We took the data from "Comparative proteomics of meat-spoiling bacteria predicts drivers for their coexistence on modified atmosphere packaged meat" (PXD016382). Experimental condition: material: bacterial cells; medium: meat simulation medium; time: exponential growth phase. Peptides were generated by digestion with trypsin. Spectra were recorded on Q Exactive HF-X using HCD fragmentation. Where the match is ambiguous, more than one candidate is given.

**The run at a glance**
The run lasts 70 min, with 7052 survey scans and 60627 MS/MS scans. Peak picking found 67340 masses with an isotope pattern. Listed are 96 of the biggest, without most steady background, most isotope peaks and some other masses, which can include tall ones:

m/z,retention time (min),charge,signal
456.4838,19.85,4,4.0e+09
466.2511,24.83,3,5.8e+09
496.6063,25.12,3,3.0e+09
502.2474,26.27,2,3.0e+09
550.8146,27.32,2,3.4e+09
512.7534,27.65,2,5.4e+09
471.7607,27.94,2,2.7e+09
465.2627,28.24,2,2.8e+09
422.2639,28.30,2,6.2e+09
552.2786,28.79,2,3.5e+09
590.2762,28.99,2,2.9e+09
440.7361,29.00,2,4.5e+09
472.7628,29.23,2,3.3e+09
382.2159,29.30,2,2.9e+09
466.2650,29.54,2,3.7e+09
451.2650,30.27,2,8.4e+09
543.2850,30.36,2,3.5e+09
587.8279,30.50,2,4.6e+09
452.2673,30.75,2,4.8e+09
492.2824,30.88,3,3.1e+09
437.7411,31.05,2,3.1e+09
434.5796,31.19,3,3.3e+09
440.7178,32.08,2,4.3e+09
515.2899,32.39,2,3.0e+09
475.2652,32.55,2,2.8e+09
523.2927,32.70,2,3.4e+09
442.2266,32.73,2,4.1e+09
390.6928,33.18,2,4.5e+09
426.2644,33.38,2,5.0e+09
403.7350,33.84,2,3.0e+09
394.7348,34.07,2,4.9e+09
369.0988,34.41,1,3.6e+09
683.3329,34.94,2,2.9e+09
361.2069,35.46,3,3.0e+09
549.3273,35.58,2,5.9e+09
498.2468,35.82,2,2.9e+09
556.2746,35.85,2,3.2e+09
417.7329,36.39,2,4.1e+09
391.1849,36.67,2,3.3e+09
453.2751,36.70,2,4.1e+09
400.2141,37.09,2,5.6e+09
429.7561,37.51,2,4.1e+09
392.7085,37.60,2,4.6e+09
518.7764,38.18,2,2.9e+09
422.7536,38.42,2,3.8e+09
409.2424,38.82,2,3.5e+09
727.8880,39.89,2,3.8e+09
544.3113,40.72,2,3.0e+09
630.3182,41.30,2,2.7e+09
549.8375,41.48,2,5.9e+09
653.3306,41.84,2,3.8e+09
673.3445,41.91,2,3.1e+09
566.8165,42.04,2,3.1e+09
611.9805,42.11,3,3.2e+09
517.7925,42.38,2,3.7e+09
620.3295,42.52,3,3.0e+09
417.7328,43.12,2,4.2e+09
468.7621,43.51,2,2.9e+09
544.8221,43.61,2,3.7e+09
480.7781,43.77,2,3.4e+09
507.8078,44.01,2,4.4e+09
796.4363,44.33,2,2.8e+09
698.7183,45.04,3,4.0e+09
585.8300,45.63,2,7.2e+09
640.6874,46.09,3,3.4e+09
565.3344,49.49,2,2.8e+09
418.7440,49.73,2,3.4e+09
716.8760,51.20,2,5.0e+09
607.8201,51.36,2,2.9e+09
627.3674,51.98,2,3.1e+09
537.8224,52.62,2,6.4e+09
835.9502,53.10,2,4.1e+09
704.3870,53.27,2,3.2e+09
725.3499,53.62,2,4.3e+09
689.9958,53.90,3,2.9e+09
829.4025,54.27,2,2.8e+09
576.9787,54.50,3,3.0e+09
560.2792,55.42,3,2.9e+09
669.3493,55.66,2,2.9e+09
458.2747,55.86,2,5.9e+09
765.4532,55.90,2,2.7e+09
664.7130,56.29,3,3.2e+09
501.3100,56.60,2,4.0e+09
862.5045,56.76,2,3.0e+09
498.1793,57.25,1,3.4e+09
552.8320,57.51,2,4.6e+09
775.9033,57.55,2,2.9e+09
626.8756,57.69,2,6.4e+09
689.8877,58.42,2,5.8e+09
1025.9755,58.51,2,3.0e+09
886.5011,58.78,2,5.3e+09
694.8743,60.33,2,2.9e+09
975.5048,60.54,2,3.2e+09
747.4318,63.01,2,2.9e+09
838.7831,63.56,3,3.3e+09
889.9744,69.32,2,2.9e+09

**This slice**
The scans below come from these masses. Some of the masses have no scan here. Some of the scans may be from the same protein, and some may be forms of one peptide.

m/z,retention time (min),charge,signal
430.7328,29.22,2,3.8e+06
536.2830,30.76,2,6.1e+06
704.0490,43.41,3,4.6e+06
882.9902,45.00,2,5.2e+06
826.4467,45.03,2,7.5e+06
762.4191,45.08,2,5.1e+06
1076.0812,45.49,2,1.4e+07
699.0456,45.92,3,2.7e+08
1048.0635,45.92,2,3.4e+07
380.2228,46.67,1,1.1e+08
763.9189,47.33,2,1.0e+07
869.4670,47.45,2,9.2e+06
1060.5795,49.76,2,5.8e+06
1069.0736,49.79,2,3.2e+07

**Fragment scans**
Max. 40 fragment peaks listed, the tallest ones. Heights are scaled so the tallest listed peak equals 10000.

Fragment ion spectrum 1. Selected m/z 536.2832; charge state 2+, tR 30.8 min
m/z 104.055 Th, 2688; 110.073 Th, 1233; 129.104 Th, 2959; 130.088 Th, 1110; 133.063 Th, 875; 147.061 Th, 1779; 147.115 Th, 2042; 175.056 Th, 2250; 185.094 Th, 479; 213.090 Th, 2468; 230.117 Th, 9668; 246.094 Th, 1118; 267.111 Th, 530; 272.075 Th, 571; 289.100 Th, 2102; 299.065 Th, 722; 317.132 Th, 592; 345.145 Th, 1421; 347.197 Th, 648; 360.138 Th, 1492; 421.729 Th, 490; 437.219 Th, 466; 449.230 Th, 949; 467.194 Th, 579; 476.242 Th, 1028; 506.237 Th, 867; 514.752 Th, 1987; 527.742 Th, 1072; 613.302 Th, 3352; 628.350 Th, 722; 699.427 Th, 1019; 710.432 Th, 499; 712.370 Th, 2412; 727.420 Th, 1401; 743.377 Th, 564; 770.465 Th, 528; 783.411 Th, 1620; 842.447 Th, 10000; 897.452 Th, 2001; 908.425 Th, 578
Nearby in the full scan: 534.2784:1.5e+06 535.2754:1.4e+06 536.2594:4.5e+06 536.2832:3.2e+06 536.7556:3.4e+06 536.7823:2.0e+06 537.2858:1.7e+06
Peak annotations: y1 +N = 133.063, y2 +P = 230.117, y3 +D = 345.145, b6 = 628.350, b7 +V = 727.420, b8 +D = 842.447, b8(2+) = 421.729, y2-17 = 213.090, y7-17 = 783.411, y8-18 = 897.452, y8-18(2+) = 449.230, a2 = 129.104, a7 = 699.427
Proposed peptide: VGDRVTVDPN
Match confidence: 70%

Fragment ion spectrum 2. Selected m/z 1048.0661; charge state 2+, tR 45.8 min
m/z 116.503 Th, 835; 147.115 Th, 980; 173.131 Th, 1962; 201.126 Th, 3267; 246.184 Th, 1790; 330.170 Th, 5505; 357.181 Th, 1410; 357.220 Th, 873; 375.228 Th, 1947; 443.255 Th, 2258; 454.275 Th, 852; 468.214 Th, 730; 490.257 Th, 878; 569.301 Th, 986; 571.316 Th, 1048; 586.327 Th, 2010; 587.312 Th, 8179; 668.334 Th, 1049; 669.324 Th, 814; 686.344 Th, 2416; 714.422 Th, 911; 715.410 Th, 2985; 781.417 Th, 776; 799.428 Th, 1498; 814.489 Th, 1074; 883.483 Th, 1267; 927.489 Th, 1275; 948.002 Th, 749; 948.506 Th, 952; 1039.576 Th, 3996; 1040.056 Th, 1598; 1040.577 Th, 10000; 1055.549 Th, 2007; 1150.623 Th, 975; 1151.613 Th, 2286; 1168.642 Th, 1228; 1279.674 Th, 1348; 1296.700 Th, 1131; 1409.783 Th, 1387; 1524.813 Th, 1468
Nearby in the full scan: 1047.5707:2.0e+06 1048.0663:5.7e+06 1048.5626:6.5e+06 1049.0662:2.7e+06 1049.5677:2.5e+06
Peak annotations: y1 +K = 147.115, y2 +V = 246.184, y3 +E = 375.228, y4 +N[Deamidated] = 490.257, y5 +P = 587.312, y6 +K = 715.410, y9 +PEV = 1040.577, y10 +Q = 1168.642, y11 +Q = 1296.700, y12 +L = 1409.783, y13 +D = 1524.813, y15(2+) +LQ = 883.483, y16(2+) +E = 948.002, b2 +SL = 201.126, b3 +E = 330.170, b4 +L = 443.255, b5 +Q = 571.316, b6 +D = 686.344, b7 +L = 799.428, b8 +Q = 927.489, b9 +Q = 1055.549, y3-18 = 357.220, y5-18 = 569.301, y10-18 = 1150.623, y10-17 = 1151.613, y11-17 = 1279.674, b6-18 = 668.334, b7-18 = 781.417, a2 = 173.131, int LQD = 357.181, int PEVK = 454.275, y16(2+) 13C = 948.506
Proposed peptide: SLELQDLQQPEVKPN[Deamidated]EVK
Match confidence: 99%

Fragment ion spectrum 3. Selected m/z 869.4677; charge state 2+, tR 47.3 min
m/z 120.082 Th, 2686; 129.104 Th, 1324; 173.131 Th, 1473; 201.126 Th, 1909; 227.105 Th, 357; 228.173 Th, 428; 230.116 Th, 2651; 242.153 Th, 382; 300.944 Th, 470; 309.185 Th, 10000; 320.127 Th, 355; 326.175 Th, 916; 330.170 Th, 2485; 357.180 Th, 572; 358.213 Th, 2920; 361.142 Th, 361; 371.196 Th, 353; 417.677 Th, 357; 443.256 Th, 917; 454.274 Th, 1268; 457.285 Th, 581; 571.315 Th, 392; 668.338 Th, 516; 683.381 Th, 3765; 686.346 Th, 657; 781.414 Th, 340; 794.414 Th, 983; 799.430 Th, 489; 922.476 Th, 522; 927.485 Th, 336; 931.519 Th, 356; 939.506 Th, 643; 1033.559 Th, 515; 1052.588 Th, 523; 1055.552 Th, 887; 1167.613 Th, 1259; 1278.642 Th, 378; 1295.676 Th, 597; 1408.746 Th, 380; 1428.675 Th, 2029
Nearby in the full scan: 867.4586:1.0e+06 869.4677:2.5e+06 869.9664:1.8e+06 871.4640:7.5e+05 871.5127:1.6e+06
Compared with scan 2, the neutral mass is about 357.20 Da lighter. Shared peaks include scan 2's b2, b3, b4, b5, b6, b7, b8 and b9. Moved by the same mass: scan 2's y5 to 230.116 (y2 here), y6 to 358.213 (y3 here), y9 to 683.381 (y6 here), y11 to 939.506 (y8 here), y12 to 1052.588 (y9 here).
Peak annotations: y2 +PN = 230.116, y3 +K = 358.213, y4 +V = 457.285, y6 +PE = 683.381, y8 +QQ = 939.506, y9 +L = 1052.588, y10 +D = 1167.613, y11 +Q = 1295.676, b2 +SL = 201.126, b3 +E = 330.170, b4 +L = 443.256, b5 +Q = 571.315, b6 +D = 686.346, b7 +L = 799.430, b8 +Q = 927.485, b9 +Q = 1055.552, y7-17 = 794.414, y8-17 = 922.476, y11-17 = 1278.642, b6-18 = 668.338, b7-18 = 781.414, a2 = 173.131, int PE = 227.105, int VK = 228.173, int LQ = 242.153, int PEV = 326.175, int LQD = 357.180, int ELQ = 371.196, int PEVK = 454.274
Proposed peptide: SLELQDLQQPEVKPN
Match confidence: 99%

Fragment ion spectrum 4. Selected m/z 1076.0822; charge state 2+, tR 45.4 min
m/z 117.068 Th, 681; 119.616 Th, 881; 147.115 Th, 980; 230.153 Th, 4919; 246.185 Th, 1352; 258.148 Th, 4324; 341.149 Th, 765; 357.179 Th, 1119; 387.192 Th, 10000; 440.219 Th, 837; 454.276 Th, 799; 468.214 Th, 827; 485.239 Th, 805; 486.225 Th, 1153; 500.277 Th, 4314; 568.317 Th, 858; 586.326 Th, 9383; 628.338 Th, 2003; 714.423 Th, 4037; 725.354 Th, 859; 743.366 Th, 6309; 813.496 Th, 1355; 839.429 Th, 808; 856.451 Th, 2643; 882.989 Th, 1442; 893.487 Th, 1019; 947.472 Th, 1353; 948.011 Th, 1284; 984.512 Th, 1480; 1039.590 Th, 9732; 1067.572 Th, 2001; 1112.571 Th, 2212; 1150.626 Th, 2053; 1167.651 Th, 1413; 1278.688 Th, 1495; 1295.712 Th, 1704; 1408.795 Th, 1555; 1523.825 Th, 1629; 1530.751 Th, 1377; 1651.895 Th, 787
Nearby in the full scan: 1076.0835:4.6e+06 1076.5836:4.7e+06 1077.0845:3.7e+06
Peak annotations: y1 +K = 147.115, y2 +V = 246.185, y5 +PNE = 586.326, y6 +K = 714.423, y7 +V = 813.496, y9 +PE = 1039.590, y10 +Q = 1167.651, y11 +Q = 1295.712, y12 +L = 1408.795, y13 +D = 1523.825, y14 +Q = 1651.895, y15(2+) +L = 882.989, b2 +[Carbamidomethyl]-SL = 258.148, b3 +E = 387.192, b4 +L = 500.277, b5 +Q = 628.338, b6 +D = 743.366, b7 +L = 856.451, b8 +Q = 984.512, b9 +Q = 1112.571, y5-18 = 568.317, y10-17 = 1150.626, y11-17 = 1278.688, b6-18 = 725.354, b7-17 = 839.429, a1 = 117.068, a2 = 230.153, precursor-17(2+) = 1067.572, int PNE = 341.149, int LQD = 357.179, int PNEV = 440.219, int QDLQ = 485.239, int ELQD = 486.225
Proposed peptide: [Carbamidomethyl]-SLELQDLQQPEVKPNEVK
Match confidence: 75%

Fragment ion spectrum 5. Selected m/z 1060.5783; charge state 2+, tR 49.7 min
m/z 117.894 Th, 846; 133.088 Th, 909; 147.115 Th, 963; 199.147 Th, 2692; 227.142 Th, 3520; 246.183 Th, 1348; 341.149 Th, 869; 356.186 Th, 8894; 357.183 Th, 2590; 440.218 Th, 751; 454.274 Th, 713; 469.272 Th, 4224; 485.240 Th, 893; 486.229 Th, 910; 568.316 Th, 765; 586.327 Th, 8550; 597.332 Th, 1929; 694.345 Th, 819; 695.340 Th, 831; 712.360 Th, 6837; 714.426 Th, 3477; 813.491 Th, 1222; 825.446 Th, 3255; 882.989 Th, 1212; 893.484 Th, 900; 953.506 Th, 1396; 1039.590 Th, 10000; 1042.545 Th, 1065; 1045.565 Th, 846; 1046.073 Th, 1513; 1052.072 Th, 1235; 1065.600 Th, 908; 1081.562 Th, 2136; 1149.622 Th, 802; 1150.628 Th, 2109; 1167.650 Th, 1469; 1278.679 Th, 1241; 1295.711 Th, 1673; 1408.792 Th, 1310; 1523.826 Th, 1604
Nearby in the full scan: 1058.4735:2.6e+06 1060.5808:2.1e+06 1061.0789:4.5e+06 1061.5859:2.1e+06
Peak annotations: y1 +K = 147.115, y2 +V = 246.183, y5 +PNE = 586.327, y6 +K = 714.426, y7 +V = 813.491, y9 +PE = 1039.590, y10 +Q = 1167.650, y11 +Q = 1295.711, y12 +L = 1408.792, y13 +D = 1523.826, y15(2+) +LQ = 882.989, b2 +[Delta:H(2)C(2)]-SL = 227.142, b3 +E = 356.186, b4 +L = 469.272, b5 +Q = 597.332, b6 +D = 712.360, b7 +L = 825.446, b8 +Q = 953.506, b9 +Q = 1081.562, y5-18 = 568.316, y10-17 = 1150.628, y11-17 = 1278.679, b6-18 = 694.345, b6-17 = 695.340, a2 = 199.147, precursor-17(2+) = 1052.072, int PNE = 341.149, int LQD = 357.183, int PNEV = 440.218, int PEVK = 454.274, int QDLQ = 485.240
Proposed peptide: [Delta:H(2)C(2)]-SLELQDLQQPEVKPNEVK
Match confidence: 90%

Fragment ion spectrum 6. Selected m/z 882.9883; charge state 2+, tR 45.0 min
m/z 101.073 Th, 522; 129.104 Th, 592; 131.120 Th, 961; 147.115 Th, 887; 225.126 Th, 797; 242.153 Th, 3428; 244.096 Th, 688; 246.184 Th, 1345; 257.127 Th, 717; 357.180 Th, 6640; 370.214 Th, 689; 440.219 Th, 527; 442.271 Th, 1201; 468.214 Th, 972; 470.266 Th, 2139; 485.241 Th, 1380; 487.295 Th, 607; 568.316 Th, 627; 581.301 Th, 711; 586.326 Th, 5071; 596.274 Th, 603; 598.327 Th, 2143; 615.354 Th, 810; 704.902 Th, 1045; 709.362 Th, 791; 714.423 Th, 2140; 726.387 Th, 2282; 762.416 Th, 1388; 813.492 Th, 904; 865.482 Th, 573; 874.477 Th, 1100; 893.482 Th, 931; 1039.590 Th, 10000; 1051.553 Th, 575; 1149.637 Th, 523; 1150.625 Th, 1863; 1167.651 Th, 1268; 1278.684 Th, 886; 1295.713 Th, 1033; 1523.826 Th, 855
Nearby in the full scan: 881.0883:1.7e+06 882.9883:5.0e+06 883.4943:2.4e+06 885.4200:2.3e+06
Relative to scan 5, this peptide measures about 355.18 Da lighter. Shared peaks include scan 5's y2, y5, y6, y7, y9, y10, y11 and y13. Moved by the same mass: scan 5's b5 to 242.153 (b2 here), b6 to 357.180 (b3 here), b7 to 470.266 (b4 here), b8 to 598.327 (b5 here), b9 to 726.387 (b6 here).
Peak annotations: y1 +K = 147.115, y2 +V = 246.184, y5 +PNE = 586.326, y6 +K = 714.423, y7 +V = 813.492, y9 +PE = 1039.590, y10 +Q = 1167.651, y11 +Q = 1295.713, y12(2+) +L = 704.902, y13 +D = 1523.826, y13(2+) = 762.416, b2 +LQ = 242.153, b3 +D = 357.180, b4 +L = 470.266, b5 +Q = 598.327, b6 +Q = 726.387, b9 +PEV = 1051.553, y1-18 = 129.104, y5-18 = 568.316, y10-18 = 1149.637, y10-17 = 1150.625, y11-17 = 1278.684, b2-17 = 225.126, b5-17 = 581.301, b6-17 = 709.362, a4 = 442.271, precursor-17(2+) = 874.477, int QD = 244.096, int QQ = 257.127, int LQQ = 370.214, int PNEV = 440.219, int QDLQ = 485.241, immonium Q = 101.073
Proposed peptide: LQDLQQPEVKPNEVK
Match confidence: 99%

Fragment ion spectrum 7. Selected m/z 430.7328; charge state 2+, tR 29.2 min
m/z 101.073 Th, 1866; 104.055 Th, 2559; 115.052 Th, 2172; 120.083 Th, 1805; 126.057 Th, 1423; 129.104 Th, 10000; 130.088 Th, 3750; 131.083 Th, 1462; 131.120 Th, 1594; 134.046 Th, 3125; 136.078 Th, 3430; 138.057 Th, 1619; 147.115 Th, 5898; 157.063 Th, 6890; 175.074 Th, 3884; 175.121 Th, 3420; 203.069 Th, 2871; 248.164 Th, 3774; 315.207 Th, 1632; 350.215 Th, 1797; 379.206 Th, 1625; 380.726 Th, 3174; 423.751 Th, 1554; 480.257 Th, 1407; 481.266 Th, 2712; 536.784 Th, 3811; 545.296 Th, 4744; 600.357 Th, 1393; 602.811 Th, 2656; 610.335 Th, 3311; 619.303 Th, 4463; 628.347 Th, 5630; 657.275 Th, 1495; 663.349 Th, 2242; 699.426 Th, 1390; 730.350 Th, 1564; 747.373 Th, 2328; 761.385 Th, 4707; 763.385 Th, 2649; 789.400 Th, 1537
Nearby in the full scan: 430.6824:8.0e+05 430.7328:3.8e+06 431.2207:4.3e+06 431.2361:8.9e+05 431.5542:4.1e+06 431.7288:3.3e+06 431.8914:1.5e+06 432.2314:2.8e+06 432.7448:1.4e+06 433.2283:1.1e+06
Peak annotations: y1 +D = 134.046, y7 = 761.385, b6 = 628.347, b6-18 = 610.335, a2 = 129.104
Proposed peptide: VGDRVTVD
Match confidence: 50%

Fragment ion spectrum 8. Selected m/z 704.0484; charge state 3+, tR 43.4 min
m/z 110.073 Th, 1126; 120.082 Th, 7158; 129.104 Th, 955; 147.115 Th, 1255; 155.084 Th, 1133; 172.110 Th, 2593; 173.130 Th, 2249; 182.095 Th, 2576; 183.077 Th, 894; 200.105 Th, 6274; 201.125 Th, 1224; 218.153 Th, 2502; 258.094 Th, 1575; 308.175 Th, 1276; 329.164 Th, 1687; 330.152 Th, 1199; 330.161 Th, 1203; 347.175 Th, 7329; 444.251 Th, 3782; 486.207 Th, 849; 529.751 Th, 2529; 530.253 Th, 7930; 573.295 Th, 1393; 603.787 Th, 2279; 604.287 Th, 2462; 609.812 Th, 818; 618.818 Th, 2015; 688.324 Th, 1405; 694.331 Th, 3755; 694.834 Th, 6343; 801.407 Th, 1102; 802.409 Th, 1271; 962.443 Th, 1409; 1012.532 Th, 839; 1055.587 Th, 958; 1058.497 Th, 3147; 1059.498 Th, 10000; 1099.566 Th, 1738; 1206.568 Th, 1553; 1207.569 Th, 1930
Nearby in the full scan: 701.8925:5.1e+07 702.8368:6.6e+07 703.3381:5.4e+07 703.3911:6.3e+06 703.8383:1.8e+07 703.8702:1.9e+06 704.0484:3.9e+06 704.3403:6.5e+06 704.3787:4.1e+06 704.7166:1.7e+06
Peak annotations: no assignments
Proposed peptide: no reliable match

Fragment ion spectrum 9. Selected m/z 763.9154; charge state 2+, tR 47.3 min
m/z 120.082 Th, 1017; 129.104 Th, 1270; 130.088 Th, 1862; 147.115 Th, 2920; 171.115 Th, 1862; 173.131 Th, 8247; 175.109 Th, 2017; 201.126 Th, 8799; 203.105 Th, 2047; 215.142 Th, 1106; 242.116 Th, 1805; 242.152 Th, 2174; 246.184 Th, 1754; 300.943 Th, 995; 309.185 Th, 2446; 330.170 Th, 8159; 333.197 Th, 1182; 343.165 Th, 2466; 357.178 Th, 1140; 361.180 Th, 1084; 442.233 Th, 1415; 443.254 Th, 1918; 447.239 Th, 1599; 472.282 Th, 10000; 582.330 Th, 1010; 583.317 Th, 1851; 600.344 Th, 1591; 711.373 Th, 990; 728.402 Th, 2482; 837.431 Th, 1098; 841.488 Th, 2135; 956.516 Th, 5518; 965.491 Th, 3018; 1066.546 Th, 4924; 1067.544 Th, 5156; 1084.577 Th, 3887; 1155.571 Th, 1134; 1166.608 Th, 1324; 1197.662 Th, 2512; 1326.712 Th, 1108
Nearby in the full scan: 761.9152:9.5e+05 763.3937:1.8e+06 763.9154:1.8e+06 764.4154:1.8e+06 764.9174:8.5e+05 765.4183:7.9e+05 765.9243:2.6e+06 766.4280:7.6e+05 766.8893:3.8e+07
Compared with scan 3, this peptide measures about 211.10 Da lighter. Shared peaks include that scan's b2, b3 and b4. Shifted by that mass: that scan's y4 to 246.184 (y2 here), y6 to 472.282 (y4 here), y8 to 728.402 (y6 here), y9 to 841.488 (y7 here), y10 to 956.516 (y8 here).
Peak annotations: y1 +K = 147.115, y2 +V = 246.184, y4 +PE = 472.282, y5 +Q = 600.344, y6 +Q = 728.402, y7 +L = 841.488, y8 +D = 956.516, y9 +Q = 1084.577, y10 +L = 1197.662, y11 +E = 1326.712, b2 +SL = 201.126, b3 +E = 330.170, b4 +L = 443.254, y1-18 = 129.104, y1-17 = 130.088, y5-18 = 582.330, y5-17 = 583.317, y6-17 = 711.373, y9-17 = 1067.544, a2 = 173.131, int LQ = 242.152, int LQD = 357.178
Proposed peptide: SLELQDLQQPEVK
Match confidence: 99%

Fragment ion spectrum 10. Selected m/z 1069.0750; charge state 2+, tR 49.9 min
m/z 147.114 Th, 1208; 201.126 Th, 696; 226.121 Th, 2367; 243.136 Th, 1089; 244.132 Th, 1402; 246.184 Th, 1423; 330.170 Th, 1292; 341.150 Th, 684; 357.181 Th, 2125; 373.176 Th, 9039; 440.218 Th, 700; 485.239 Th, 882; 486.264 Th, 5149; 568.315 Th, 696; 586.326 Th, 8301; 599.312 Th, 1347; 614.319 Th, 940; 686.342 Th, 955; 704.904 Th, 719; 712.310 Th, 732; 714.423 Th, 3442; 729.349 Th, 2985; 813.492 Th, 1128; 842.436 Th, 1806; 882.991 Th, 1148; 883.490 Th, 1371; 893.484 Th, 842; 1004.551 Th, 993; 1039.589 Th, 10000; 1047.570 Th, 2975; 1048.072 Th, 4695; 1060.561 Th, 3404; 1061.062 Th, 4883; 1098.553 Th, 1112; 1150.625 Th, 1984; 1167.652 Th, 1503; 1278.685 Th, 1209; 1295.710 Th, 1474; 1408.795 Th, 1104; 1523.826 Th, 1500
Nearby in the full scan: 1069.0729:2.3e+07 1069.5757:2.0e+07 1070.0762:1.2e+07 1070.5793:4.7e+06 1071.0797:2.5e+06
Against scan 5, this peptide measures about 16.99 Da heavier. The peaks in common include scan 5's y6, y7, y9, y10, y11, y12, y13 and y15(2+). Moved by the same mass: scan 5's b2 to 244.132, b3 to 373.176, b4 to 486.264, b5 to 614.319, b6 to 729.349.
Peak annotations: y1 +K = 147.114, y2 +V = 246.184, y5 +PNE = 586.326, y6 +K = 714.423, y7 +V = 813.492, y9 +PE = 1039.589, y10 +Q = 1167.652, y11 +Q = 1295.710, y12 +L = 1408.795, y12(2+) = 704.904, y13 +D = 1523.826, y15(2+) +LQ = 882.991, b2 +[Carbamyl]-SL = 244.132, b3 +E = 373.176, b4 +L = 486.264, b5 +Q = 614.319, b6 +D = 729.349, b7 +L = 842.436, b9 +QQ = 1098.553, y5-18 = 568.315, y10-17 = 1150.625, y11-17 = 1278.685, b2-18 = 226.121, precursor-17(2+) = 1060.561, int LE = 243.136, int PNE = 341.150, int LQD = 357.181, int PNEV = 440.218, int QDLQ = 485.239, y15(2+) 13C = 883.490, precursor-17(2+) 13C = 1061.062
Proposed peptide: [Carbamyl]-SLELQDLQQPEVKPNEVK
Match confidence: 90%

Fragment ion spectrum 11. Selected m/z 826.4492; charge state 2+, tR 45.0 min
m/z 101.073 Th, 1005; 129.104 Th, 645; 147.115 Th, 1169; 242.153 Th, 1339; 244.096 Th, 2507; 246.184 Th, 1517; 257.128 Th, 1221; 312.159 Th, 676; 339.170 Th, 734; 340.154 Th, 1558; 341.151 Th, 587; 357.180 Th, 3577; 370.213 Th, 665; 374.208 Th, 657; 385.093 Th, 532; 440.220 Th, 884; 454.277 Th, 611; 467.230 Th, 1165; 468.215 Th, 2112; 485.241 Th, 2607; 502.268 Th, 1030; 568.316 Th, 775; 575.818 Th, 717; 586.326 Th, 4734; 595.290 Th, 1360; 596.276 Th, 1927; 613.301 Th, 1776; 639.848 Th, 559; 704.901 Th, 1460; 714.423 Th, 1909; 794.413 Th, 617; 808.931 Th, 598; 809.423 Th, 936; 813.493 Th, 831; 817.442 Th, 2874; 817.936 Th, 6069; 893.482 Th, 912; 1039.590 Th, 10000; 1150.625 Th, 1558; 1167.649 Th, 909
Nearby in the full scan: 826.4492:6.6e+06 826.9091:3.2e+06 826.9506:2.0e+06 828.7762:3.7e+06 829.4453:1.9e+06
Compared with scan 6, this peptide measures about 113.08 Da lighter. The two peak together, so the shorter may have broken off the longer in the ion source. Shared peaks include scan 6's y1, y2, y5, y6, y7, y9, y10 and y12(2+). Shifted by that mass: scan 6's b3 to 244.096 (b2 here), b4 to 357.180 (b3 here), b5 to 485.241 (b4 here), b6 to 613.301 (b5 here).
Peak annotations: y1 +K = 147.115, y2 +V = 246.184, y5 +PNE = 586.326, y6 +K = 714.423, y7 +V = 813.493, y9 +PE = 1039.590, y10 +Q = 1167.649, y12(2+) +LQ = 704.901, b2 +QD = 244.096, b3 +L = 357.180, b4 +Q = 485.241, b5 +Q = 613.301, y1-18 = 129.104, y5-18 = 568.316, y10-17 = 1150.625, y10-17(2+) = 575.818, y11-17(2+) = 639.848, b3-18 = 339.170, b3-17 = 340.154, b4-18 = 467.230, b4-17 = 468.215, b5-18 = 595.290, b5-17 = 596.276, a1 = 101.073, precursor-18(2+) = 817.442, precursor-17(2+) = 817.936, int LQ = 242.153, int QQ = 257.128, int PNE = 341.151, int LQQ = 370.213, int PNEV = 440.220
Proposed peptide: QDLQQPEVKPNEVK
Match confidence: 99%

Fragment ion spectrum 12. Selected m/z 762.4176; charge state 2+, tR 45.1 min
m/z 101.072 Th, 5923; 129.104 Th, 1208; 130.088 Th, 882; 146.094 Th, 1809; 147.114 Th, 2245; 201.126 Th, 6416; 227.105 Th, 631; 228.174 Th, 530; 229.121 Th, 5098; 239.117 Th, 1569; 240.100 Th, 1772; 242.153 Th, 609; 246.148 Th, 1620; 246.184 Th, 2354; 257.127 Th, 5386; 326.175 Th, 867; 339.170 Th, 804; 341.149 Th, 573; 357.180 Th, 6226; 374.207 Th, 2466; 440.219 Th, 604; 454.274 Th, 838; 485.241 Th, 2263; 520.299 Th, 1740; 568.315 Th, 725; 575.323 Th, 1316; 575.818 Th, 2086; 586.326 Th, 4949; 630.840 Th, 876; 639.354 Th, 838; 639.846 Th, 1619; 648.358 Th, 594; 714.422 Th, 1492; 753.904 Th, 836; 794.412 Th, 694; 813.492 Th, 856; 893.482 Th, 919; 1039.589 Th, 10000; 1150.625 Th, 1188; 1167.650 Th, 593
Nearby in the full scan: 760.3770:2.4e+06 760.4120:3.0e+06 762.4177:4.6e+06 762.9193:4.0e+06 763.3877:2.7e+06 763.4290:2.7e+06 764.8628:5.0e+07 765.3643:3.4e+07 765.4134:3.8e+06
Against scan 11, this peptide measures about 128.06 Da lighter. Recurring here: that scan's y1, y2, y5, y6, y7, y9 and y10. Shifted by that mass: scan 11's b3 to 229.121 (b2 here), b4 to 357.180 (b3 here), b5 to 485.241 (b4 here).
Peak annotations: y1 +K = 147.114, y2 +V = 246.184, y5 +PNE = 586.326, y6 +K = 714.422, y7 +V = 813.492, y9 +PE = 1039.589, y9(2+) = 520.299, y10 +Q = 1167.650, y11(2+) +Q = 648.358, b2 +DL = 229.121, b3 +Q = 357.180, b4 +Q = 485.241, y1-18 = 129.104, y1-17 = 130.088, y2-18 = 228.174, y5-18 = 568.315, y10-17 = 1150.625, y10-18(2+) = 575.323, y10-17(2+) = 575.818, y11-18(2+) = 639.354, y11-17(2+) = 639.846, b3-18 = 339.170, a2 = 201.126, precursor-17(2+) = 753.904, int PE = 227.105, int LQ = 242.153, int QQ = 257.127, int PEV = 326.175, int PNE = 341.149, int PNEV = 440.219, int PEVK = 454.274, immonium Q = 101.072
Proposed peptide: DLQQPEVKPNEVK
Match confidence: 99%

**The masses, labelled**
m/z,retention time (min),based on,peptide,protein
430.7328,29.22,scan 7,VGDRVTVD (uncertain),"Zinc-dependent alcohol dehydrogenase family protein (A0AB35FY11), if the peptide is right"
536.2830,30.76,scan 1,VGDRVTVDPN (uncertain),"Zinc-dependent alcohol dehydrogenase family protein (A0AB35FY11), if the peptide is right"
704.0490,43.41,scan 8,not assigned,-
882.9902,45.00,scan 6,LQDLQQPEVKPNEVK,Zinc-dependent alcohol dehydrogenase family protein (A0AB35FY11)
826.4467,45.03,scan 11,QDLQQPEVKPNEVK,Zinc-dependent alcohol dehydrogenase family protein (A0AB35FY11)
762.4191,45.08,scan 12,DLQQPEVKPNEVK,Zinc-dependent alcohol dehydrogenase family protein (A0AB35FY11)
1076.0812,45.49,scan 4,[Carbamidomethyl]-SLELQDLQQPEVKPNEVK (uncertain),"Zinc-dependent alcohol dehydrogenase family protein (A0AB35FY11), if the peptide is right"
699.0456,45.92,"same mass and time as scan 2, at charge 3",SLELQDLQQPEVKPN[Deamidated]EVK,Zinc-dependent alcohol dehydrogenase family protein (A0AB35FY11)
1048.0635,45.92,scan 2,SLELQDLQQPEVKPN[Deamidated]EVK,Zinc-dependent alcohol dehydrogenase family protein (A0AB35FY11)
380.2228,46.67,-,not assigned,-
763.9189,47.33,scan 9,SLELQDLQQPEVK,Zinc-dependent alcohol dehydrogenase family protein (A0AB35FY11)
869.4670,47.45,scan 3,SLELQDLQQPEVKPN,Zinc-dependent alcohol dehydrogenase family protein (A0AB35FY11)
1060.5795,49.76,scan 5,[Delta:H(2)C(2)]-SLELQDLQQPEVKPNEVK,Zinc-dependent alcohol dehydrogenase family protein (A0AB35FY11)
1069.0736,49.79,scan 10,[Carbamyl]-SLELQDLQQPEVKPNEVK,Zinc-dependent alcohol dehydrogenase family protein (A0AB35FY11)

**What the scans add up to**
- Scans 2, 3, 5, 6, 9, 10, 11 and 12: 6 peptides of Zinc-dependent alcohol dehydrogenase family protein (KII88_01880, A0AB35FY11). These scans cover residues 11-28 of its 338 residues. Scans 1, 4 and 7 may belong here too.